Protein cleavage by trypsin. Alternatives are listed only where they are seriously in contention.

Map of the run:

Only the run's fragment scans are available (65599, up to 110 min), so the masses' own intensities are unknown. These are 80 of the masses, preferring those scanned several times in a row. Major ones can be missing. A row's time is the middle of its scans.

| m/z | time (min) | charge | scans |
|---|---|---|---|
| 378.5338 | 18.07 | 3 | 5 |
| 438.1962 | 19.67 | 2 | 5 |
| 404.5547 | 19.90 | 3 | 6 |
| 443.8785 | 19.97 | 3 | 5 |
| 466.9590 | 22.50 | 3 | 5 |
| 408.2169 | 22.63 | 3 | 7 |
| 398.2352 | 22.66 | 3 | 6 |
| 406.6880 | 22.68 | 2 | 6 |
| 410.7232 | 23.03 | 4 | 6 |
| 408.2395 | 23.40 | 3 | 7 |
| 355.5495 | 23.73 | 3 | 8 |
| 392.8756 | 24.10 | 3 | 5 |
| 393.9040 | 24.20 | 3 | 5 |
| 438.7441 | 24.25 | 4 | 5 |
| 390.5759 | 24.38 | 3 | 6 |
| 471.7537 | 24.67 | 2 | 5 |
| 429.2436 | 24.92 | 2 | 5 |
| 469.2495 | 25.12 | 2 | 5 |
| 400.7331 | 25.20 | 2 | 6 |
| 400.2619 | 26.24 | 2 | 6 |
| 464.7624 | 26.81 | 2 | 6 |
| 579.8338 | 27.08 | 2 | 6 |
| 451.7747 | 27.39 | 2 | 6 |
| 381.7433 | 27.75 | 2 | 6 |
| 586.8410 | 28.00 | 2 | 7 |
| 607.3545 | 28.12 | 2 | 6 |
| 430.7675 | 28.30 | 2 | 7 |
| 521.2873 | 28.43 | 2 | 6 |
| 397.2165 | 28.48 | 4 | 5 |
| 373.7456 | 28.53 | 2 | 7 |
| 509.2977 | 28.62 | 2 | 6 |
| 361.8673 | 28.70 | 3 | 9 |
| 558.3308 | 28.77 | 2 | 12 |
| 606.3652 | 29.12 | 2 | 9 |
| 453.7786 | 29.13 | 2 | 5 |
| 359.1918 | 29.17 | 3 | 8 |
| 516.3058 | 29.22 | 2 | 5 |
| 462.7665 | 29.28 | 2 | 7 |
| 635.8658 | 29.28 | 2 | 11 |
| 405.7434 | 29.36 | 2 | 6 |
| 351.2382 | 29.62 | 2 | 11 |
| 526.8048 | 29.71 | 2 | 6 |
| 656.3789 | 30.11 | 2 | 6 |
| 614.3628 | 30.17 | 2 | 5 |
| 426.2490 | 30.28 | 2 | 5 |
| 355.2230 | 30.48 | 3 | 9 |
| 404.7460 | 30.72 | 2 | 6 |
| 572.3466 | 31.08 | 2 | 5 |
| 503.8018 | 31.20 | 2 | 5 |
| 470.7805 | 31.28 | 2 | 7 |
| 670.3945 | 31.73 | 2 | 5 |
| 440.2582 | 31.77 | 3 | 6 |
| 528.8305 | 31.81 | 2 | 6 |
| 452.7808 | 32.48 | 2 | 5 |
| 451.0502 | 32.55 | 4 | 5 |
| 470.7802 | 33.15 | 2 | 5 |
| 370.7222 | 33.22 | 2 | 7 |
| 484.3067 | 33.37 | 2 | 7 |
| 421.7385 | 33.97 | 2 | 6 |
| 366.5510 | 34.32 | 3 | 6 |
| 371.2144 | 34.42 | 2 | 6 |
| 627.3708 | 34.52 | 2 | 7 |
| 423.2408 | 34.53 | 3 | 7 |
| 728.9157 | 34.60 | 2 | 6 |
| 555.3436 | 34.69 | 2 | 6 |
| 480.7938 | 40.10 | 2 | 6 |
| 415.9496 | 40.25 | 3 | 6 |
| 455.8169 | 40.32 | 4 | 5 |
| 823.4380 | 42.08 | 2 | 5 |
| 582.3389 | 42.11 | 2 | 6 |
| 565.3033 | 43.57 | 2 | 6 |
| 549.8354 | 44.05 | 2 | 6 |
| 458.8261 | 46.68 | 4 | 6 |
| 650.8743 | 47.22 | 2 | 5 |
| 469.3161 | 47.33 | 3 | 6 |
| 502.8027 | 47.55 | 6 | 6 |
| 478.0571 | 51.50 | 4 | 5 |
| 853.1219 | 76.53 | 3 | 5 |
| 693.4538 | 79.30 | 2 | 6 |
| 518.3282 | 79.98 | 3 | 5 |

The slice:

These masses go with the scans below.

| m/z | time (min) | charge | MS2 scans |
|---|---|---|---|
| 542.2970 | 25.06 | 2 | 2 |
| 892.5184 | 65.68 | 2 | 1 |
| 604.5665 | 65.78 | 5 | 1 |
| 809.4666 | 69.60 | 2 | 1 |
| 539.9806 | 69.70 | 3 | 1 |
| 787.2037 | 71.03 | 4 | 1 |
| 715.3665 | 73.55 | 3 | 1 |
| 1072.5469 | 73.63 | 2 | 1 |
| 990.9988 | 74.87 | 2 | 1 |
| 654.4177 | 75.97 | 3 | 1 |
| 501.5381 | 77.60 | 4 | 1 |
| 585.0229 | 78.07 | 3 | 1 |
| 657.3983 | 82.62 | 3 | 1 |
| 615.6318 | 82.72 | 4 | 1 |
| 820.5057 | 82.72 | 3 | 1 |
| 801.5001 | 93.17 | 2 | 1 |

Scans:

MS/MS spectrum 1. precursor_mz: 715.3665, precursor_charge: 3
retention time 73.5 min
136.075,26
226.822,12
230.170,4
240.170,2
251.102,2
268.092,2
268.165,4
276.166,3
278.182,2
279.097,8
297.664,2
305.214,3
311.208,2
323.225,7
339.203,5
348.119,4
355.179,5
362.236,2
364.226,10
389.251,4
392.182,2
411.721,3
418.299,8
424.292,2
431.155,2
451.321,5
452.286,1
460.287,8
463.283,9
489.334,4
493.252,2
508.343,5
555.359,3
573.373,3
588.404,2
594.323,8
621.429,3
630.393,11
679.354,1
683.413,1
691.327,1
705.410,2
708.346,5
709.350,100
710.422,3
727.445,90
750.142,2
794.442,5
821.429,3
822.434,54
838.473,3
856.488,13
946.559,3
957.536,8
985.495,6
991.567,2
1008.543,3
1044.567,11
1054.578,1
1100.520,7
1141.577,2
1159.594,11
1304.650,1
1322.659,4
Top hit: [TMTpro]-GTMDIYDSTEPGLALTR - almost certain
Peak assignments:
136.075 Imm-Y
251.102 int YD-CO
268.165 int PGL
276.166 y2
278.182 y5-H2O 2+
279.097 int YD
305.214 cleaved tag
339.203 int PGLA
362.236 b1
364.226 y7 2+
389.251 y3
392.182 int DIY
452.286 int PGLAL
460.287 y4
463.283 b2
555.359 y5-H2O
573.373 y5
594.323 b3
630.393 y6
709.350 b4
710.422 y7-NH3
727.445 y7
794.442 a5
822.434 b5
838.473 y8-H2O
856.488 y8
957.536 y9
985.495 b6
1044.567 y10
1100.520 b7
1141.577 y11-H2O
1159.594 y11
1304.650 y12-H2O
1322.659 y12

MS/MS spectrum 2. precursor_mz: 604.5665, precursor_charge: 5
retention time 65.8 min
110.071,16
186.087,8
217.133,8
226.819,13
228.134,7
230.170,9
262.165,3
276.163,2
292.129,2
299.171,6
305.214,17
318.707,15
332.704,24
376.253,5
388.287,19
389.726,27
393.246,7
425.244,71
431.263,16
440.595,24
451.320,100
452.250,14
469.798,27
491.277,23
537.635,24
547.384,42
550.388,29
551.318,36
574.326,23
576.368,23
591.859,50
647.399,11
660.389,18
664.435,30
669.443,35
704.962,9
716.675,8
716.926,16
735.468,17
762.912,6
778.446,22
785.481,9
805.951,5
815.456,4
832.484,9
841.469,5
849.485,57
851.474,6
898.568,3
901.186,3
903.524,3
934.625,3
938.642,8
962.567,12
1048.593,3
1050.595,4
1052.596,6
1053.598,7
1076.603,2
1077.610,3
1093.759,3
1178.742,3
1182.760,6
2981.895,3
Top hit: [TMTpro]-SNK[TMTpro]PFHYQAPFPLK[TMTpro]K[TMTpro] - almost certain
Peak assignments:
110.071 Imm-H
305.214 cleaved tag
440.595 b6 3+
451.320 y1
469.798 b3 2+
537.635 b8 3+
547.384 y4 2+
591.859 b5 2+
660.389 b6 2+
669.443 y6 2+
704.962 y7 2+
805.951 b8 2+
841.469 b9 2+
1093.759 y4
Probable co-eluting peptide: [TMTpro]-M[Oxidation]VINALNANVK[TMTpro], charge 3, m/z 604.36; its peaks: y2 550.388, b2 551.318, y3 664.435, y4 735.468, b4 778.446, b5 849.485, b6 962.567, b7 1076.603

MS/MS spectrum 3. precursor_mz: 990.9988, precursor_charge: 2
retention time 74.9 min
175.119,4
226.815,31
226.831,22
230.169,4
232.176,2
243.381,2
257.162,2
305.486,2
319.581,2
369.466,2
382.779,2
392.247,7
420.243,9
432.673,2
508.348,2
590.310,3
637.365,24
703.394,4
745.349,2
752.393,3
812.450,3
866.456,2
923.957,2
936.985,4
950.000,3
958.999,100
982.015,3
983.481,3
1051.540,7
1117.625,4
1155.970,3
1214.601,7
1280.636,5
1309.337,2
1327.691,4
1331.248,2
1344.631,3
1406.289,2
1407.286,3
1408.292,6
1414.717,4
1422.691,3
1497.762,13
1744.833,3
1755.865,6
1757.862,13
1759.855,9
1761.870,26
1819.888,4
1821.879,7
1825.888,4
Top hit: [TMTpro]-DM[Oxidation]SLYGLEDYTVVR - almost certain
Peak assignments:
175.119 y1
257.162 y2-NH3
392.247 a1
420.243 b1
590.310 b3-CH4SO
637.365 y5
703.394 b4-CH4SO
752.393 y6
866.456 b5-CH4SO
958.999 precursor-CH4SO 2+
1051.540 y9
1214.601 y10
1280.636 b9-CH4SO
1327.691 y11
1344.631 b9
1414.717 y12
1497.762 y13-CH4SO

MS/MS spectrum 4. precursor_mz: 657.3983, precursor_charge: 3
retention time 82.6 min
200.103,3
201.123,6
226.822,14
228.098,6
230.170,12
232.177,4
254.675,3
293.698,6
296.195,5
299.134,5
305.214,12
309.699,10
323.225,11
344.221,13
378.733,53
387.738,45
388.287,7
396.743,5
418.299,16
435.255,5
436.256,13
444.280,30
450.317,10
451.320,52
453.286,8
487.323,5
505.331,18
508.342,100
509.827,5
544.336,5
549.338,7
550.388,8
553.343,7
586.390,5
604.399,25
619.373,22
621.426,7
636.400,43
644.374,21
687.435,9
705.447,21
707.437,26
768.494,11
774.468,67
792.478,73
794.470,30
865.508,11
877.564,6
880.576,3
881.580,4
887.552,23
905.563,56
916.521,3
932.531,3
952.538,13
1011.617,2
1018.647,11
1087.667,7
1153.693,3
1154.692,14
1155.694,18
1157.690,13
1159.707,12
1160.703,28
Top hit: [TMTpro]-ISVTSLISASAQGK[TMTpro] - almost certain
Peak assignments:
200.103 int AQ
201.123 int VT
254.675 y2 2+
305.214 cleaved tag
418.299 b1
451.320 y1
487.323 b2-H2O
505.331 b2
508.342 y2
586.390 b3-H2O
604.399 b3
619.373 y3-NH3
636.400 y3
687.435 b4-H2O
705.447 b4
707.437 y4
774.468 b5-H2O
792.478 b5
794.470 y5
865.508 y6
877.564 a6
887.552 b6-H2O
905.563 b6
952.538 y7
1018.647 b7
1087.667 b8-H2O
1160.703 y9-H2O

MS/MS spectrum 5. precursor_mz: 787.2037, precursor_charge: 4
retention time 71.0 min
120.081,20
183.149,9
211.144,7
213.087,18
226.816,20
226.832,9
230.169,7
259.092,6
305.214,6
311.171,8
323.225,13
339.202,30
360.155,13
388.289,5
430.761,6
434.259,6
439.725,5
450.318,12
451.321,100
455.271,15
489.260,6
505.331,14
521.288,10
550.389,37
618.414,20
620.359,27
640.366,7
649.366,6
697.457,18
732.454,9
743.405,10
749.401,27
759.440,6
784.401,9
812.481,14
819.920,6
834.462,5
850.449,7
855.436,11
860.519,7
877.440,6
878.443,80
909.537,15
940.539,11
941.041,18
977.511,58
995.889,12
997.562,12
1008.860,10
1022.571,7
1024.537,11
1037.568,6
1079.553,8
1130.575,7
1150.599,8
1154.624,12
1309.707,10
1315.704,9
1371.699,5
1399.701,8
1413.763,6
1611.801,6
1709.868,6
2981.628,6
Top hit: [TMTpro]-SLLNQQIYPSIK[TMTpro]PGYHMNK[TMTpro] picked at isotope +2 - highly likely
Peak assignments:
305.214 cleaved tag
451.321 y1
505.331 b2
618.414 b3
732.454 b4
860.519 b5
940.539 y11 2+
941.041 y11 2+ iso1
1150.599 y7

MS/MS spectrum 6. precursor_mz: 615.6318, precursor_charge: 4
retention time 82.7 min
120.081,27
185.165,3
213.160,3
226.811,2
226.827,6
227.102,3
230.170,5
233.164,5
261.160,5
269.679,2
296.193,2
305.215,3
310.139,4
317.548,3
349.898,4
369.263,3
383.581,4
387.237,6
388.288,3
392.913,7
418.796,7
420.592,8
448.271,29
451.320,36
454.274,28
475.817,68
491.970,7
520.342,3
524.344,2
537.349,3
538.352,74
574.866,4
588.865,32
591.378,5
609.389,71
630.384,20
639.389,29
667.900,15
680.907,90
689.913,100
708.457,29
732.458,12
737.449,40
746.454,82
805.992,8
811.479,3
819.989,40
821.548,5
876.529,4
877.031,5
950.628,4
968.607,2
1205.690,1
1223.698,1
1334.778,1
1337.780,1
Top hit: [TMTpro]-K[TMTpro]VNPETTLFLVASK[TMTpro] - almost certain
Peak assignments:
120.081 Imm-F
185.165 int LV-CO
213.160 int LV
227.102 int PE
233.164 int LF-CO
261.160 int LF
269.679 y2 2+
296.193 y3-H2O 2+
305.215 cleaved tag
369.263 b1 2+
418.796 b2 2+
451.320 y1
475.817 b3 2+
520.342 y2-H2O
524.344 b4 2+
538.352 y2
588.865 b5 2+
591.378 y3-H2O
609.389 y3
630.384 b6-H2O 2+
639.389 b6 2+
680.907 b7-H2O 2+
689.913 b7 2+
708.457 y4
737.449 b8-H2O 2+
746.454 b8 2+
811.479 b9-NH3 2+
819.989 b9 2+
821.548 y5
876.529 b10 2+
877.031 b10 2+ iso1
950.628 b3
968.607 y6

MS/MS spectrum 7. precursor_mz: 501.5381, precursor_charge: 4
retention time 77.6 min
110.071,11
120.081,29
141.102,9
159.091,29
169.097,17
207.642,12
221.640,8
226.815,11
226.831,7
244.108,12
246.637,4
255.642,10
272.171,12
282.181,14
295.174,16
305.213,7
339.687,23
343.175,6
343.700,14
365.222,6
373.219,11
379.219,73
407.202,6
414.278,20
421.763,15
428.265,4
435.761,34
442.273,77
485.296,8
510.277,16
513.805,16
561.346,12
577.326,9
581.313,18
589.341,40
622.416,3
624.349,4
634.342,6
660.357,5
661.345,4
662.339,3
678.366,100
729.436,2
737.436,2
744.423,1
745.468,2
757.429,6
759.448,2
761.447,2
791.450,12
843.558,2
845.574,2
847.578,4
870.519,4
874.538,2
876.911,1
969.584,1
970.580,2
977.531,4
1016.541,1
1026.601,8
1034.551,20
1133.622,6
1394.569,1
Top hit: [TMTpro]-HFPALVGWLPAHTPR - almost certain
Peak assignments:
110.071 Imm-H
120.081 Imm-F
141.102 int PA-CO
159.091 Imm-W
169.097 int PA
221.640 b1 2+
244.108 int GW
246.637 y4-H2O 2+
255.642 y4 2+
272.171 y2
282.181 int PAL
295.174 b2 2+
305.213 cleaved tag
339.687 y6 2+
343.175 int VGW
343.700 b3 2+
373.219 y3
379.219 b4 2+
407.202 int PAHT
414.278 a1
435.761 b5 2+
442.273 b1
485.296 b6 2+
510.277 y4
513.805 b7 2+
561.346 a2
581.313 y5
589.341 b2
624.349 int PALVGW
660.357 y6-H2O
661.345 y6-NH3
678.366 y6
729.436 a4
757.429 b4
791.450 y7
870.519 b5
969.584 b6
970.580 b6 iso1
977.531 y8
1016.541 y9-H2O
1026.601 b7
1034.551 y9
1133.622 y10

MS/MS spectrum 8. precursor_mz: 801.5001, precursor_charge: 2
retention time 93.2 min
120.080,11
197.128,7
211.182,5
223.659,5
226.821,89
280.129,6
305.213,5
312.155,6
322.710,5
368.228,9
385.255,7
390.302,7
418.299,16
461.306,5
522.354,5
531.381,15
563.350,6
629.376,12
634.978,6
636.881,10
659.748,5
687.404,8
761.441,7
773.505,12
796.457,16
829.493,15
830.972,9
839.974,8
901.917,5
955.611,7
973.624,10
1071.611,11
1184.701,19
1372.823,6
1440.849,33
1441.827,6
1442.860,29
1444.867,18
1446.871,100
Top hit: [TMTpro]-LILESIPFPLR - almost certain
Peak assignments:
120.080 Imm-F
305.213 cleaved tag
368.228 y3-NH3
385.255 y3
390.302 a1
418.299 b1
531.381 b2
629.376 y5
773.505 b4
829.493 y7
955.611 b6-H2O
973.624 b6
1071.611 y9
1184.701 y10

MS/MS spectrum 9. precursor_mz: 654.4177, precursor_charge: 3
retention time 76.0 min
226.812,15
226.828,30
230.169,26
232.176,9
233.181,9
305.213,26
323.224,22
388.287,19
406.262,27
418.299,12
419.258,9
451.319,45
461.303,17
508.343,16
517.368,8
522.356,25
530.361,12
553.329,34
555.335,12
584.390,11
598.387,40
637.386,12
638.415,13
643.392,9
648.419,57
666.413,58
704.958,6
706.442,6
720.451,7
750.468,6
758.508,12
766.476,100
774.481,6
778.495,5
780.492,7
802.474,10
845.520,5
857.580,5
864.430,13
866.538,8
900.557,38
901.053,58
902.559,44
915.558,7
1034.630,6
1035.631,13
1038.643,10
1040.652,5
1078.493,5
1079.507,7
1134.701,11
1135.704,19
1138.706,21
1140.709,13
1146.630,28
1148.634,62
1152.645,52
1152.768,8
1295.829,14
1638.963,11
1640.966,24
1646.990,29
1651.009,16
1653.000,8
Top hit: [TMTpro]-TFLPK[TMTpro]PFAK[TMTpro] - almost certain
Peak assignments:
305.213 cleaved tag
406.262 b1
451.319 y1
522.356 y2
553.329 b2
598.387 b5 2+
638.415 a3
648.419 y6 2+
666.413 b3
704.958 y7 2+
720.451 b7 2+
766.476 y4
774.481 int PK[TMTpro]PF
778.495 y8 2+
845.520 int PK[TMTpro]PFA
1295.829 y6

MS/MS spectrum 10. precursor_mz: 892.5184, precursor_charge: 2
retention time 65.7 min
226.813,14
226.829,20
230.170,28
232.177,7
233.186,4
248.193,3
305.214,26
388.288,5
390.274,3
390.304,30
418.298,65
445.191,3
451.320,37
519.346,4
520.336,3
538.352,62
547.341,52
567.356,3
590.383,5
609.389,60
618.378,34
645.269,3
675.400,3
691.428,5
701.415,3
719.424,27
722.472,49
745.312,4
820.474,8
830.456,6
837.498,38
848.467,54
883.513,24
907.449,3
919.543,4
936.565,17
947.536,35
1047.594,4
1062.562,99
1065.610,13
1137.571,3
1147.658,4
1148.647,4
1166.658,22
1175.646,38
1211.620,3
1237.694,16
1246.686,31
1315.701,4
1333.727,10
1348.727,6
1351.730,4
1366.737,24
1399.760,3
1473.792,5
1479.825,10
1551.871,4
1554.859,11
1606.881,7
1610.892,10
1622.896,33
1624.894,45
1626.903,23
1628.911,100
Top hit: [TMTpro]-IEATEVDIASK[TMTpro] - almost certain
Peak assignments:
305.214 cleaved tag
390.304 a1
418.298 b1
445.191 int TEVD
451.320 y1
519.346 a2
520.336 y2-H2O
538.352 y2
547.341 b2
590.383 a3
609.389 y3
618.378 b3
691.428 a4
701.415 b4-H2O
719.424 b4
722.472 y4
820.474 y5-NH3
830.456 b5-H2O
837.498 y5
848.467 b5
883.513 precursor-H2O 2+
919.543 y6-NH3
936.565 y6
947.536 b6
1047.594 y7-H2O
1062.562 b7
1065.610 y7
1147.658 a8
1148.647 y8-H2O
1166.658 y8
1175.646 b8
1237.694 y9
1246.686 b9
1315.701 b10-H2O
1333.727 b10
1348.727 y10-H2O
1366.737 y10

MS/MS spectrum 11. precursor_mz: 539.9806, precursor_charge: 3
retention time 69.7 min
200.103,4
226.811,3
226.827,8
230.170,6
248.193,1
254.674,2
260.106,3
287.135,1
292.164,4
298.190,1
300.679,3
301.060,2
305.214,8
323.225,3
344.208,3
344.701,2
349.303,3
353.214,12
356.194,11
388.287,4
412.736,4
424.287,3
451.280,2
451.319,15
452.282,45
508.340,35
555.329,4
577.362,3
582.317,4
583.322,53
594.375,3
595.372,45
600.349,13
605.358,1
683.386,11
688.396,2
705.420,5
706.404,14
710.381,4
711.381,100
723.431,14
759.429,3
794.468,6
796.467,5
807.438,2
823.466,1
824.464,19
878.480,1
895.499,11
Top hit: [TMTpro]-FMQLAQSGK[TMTpro] - almost certain
Peak assignments:
200.103 int AQ
254.674 y2 2+
260.106 int MQ
287.135 int AQS
298.190 y3 2+
305.214 cleaved tag
353.214 y4-H2O 2+
424.287 a1
451.319 y1
452.282 b1
508.340 y2
555.329 a2
577.362 y3-H2O
583.322 b2
595.372 y3
683.386 a3
705.420 y4-H2O
706.404 y4-NH3
711.381 b3
723.431 y4
794.468 y5
796.467 a4
807.438 b4-NH3
824.464 b4
878.480 b5-NH3
895.499 b5

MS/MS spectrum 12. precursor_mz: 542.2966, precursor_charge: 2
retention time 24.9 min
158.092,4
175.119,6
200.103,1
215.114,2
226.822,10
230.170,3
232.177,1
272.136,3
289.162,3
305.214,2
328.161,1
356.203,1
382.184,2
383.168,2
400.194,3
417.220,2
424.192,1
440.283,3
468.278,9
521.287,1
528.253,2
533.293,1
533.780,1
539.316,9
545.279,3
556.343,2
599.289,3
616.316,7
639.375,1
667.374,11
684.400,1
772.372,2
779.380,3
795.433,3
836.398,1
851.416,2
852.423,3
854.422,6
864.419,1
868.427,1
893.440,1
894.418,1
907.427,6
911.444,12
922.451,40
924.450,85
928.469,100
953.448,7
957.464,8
Top hit: [TMTpro]-YAQQGGR - almost certain
Peak assignments:
158.092 y1-NH3
175.119 y1
215.114 y2-NH3
272.136 y3-NH3
289.162 y3
305.214 cleaved tag
328.161 int AQQ
400.194 y4-NH3
417.220 y4
440.283 a1
468.278 b1
528.253 y5-NH3
533.293 precursor-H2O 2+
533.780 precursor-NH3 2+
539.316 b2
545.279 y5
599.289 y6-NH3
616.316 y6
639.375 a3
667.374 b3
795.433 b4

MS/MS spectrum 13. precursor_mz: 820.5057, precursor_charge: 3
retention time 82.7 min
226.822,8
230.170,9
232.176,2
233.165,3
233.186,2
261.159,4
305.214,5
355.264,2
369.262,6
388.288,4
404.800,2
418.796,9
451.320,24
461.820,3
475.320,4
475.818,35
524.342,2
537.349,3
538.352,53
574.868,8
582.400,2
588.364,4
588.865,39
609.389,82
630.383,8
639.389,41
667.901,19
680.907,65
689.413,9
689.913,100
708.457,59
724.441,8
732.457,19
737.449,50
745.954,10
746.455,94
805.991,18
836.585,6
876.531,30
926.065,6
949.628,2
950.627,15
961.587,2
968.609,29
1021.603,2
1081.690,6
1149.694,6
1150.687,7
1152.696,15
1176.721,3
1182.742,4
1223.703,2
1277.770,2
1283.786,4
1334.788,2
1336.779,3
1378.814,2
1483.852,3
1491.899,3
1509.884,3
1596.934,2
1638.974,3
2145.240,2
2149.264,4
The same neutral mass as scan 6, at another charge and at about the same time. Recurring here: that scan's b7 2+, b8 2+, b10 2+, y1, y2, y3, y4 and y6.
Top hit: [TMTpro]-K[TMTpro]VNPETTLFLVASK[TMTpro] - almost certain
Peak assignments:
233.165 int LF-CO
261.159 int LF
305.214 cleaved tag
369.262 b1 2+
418.796 b2 2+
451.320 y1
475.818 b3 2+
524.342 b4 2+
538.352 y2
588.865 b5 2+
609.389 y3
630.383 b6-H2O 2+
639.389 b6 2+
680.907 b7-H2O 2+
689.913 b7 2+
708.457 y4
737.449 b8-H2O 2+
746.455 b8 2+
836.585 b2
876.531 b10 2+
926.065 b11 2+
950.627 b3
961.587 b12 2+
968.609 y6
1081.690 y7
1176.721 b5
1182.742 y8
1277.770 b6
1283.786 y9
1378.814 b7
1491.899 b8
1509.884 y11
1638.974 b9

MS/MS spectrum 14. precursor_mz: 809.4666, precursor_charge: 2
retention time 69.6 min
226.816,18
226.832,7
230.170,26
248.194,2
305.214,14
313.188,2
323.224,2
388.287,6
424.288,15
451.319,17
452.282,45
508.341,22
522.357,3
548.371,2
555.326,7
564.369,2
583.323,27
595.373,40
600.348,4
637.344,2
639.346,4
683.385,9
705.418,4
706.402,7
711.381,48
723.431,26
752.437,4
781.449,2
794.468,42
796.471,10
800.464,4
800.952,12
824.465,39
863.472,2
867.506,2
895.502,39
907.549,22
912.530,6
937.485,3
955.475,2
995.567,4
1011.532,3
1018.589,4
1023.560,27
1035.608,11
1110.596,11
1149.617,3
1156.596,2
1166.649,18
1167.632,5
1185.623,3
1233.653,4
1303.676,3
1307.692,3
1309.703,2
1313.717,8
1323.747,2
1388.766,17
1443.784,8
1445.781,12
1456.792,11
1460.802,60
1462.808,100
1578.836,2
Same neutral mass as scan 11, at another charge and at about the same time. Recurring here: scan 11's b3, b4, b5, y1, y2, y3, y4 and y5.
Top hit: [TMTpro]-FMQLAQSGK[TMTpro] - almost certain
Peak assignments:
305.214 cleaved tag
313.188 int QLA
424.288 a1
451.319 y1
452.282 b1
508.341 y2
555.326 a2
583.323 b2
595.373 y3
683.385 a3
705.418 y4-H2O
706.402 y4-NH3
711.381 b3
723.431 y4
794.468 y5
796.471 a4
800.464 precursor-H2O 2+
800.952 precursor-NH3 2+
824.465 b4
867.506 a5
895.502 b5
907.549 y6
995.567 a6
1018.589 y7-NH3
1023.560 b6
1035.608 y7
1110.596 b7
1166.649 y8

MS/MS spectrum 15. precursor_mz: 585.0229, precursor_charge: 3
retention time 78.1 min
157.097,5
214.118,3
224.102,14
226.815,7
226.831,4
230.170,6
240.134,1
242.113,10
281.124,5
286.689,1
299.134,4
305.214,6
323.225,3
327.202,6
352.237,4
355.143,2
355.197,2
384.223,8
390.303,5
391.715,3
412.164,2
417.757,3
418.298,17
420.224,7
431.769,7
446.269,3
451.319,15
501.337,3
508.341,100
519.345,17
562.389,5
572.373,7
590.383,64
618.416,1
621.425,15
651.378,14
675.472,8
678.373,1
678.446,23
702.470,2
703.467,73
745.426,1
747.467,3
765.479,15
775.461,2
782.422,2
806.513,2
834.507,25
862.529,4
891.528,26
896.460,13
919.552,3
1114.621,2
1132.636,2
Top hit: [TMTpro]-ITAIMGPSGIGK[TMTpro] - almost certain
Peak assignments:
224.102 int GPS-H2O
242.113 int GPS
299.134 int GPSG
305.214 cleaved tag
355.197 int PSGI
390.303 a1
418.298 b1
431.769 y6 2+
451.319 y1
501.337 b2-H2O
508.341 y2
519.345 b2
562.389 a3
572.373 b3-H2O
590.383 b3
621.425 y3
675.472 a4
678.446 y4
703.467 b4
747.467 y5-H2O
765.479 y5
806.513 a5
834.507 b5
862.529 y6
891.528 b6
919.552 y7
1114.621 b9-H2O
1132.636 b9

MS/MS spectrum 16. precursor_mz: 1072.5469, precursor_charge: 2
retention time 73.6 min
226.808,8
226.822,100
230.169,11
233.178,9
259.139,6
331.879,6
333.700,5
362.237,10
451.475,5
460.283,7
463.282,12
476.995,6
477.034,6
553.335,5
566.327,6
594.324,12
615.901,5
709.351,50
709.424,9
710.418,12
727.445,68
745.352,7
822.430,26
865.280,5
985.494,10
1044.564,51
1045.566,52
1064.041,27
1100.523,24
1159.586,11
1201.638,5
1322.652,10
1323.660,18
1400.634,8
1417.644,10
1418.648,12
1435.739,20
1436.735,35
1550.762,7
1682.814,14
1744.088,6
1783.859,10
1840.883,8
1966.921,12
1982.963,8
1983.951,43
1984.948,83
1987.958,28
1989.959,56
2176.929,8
Same neutral mass as scan 1, in a different charge state and at about the same time. Shared peaks include that scan's b5, b6, b7, y4, y7, y10, y11 and y12.
Top hit: [TMTpro]-GTMDIYDSTEPGLALTR - almost certain
Peak assignments:
259.139 y2-NH3
362.237 b1
460.283 y4
463.282 b2
553.335 int PGLALT
566.327 a3
594.324 b3
709.351 b4
709.424 y7-H2O
710.418 y7-NH3
727.445 y7
822.430 b5
985.494 b6
1044.564 y10
1045.566 y10 iso1
1064.041 precursor-NH3 2+
1100.523 b7
1159.586 y11
1322.652 y12
1417.644 b10
1418.648 b10 iso1
1435.739 y13
1436.735 y13 iso1
1550.762 y14

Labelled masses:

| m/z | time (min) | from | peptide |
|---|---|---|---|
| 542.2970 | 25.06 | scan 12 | [TMTpro]-YAQQGGR |
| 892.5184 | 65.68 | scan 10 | [TMTpro]-IEATEVDIASK[TMTpro] |
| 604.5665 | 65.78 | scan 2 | [TMTpro]-SNK[TMTpro]PFHYQAPFPLK[TMTpro]K[TMTpro] |
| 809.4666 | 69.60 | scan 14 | [TMTpro]-FMQLAQSGK[TMTpro] |
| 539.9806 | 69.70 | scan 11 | [TMTpro]-FMQLAQSGK[TMTpro] |
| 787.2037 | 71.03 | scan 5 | [TMTpro]-SLLNQQIYPSIK[TMTpro]PGYHMNK[TMTpro] picked at isotope +2 |
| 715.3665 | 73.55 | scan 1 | [TMTpro]-GTMDIYDSTEPGLALTR |
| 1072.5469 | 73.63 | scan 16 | [TMTpro]-GTMDIYDSTEPGLALTR |
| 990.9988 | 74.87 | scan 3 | [TMTpro]-DM[Oxidation]SLYGLEDYTVVR |
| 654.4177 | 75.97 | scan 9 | [TMTpro]-TFLPK[TMTpro]PFAK[TMTpro] |
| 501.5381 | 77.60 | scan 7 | [TMTpro]-HFPALVGWLPAHTPR |
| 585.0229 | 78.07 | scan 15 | [TMTpro]-ITAIMGPSGIGK[TMTpro] |
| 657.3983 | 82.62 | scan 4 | [TMTpro]-ISVTSLISASAQGK[TMTpro] |
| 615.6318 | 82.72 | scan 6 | [TMTpro]-K[TMTpro]VNPETTLFLVASK[TMTpro] |
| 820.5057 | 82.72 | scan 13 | [TMTpro]-K[TMTpro]VNPETTLFLVASK[TMTpro] |
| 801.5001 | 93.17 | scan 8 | [TMTpro]-LILESIPFPLR |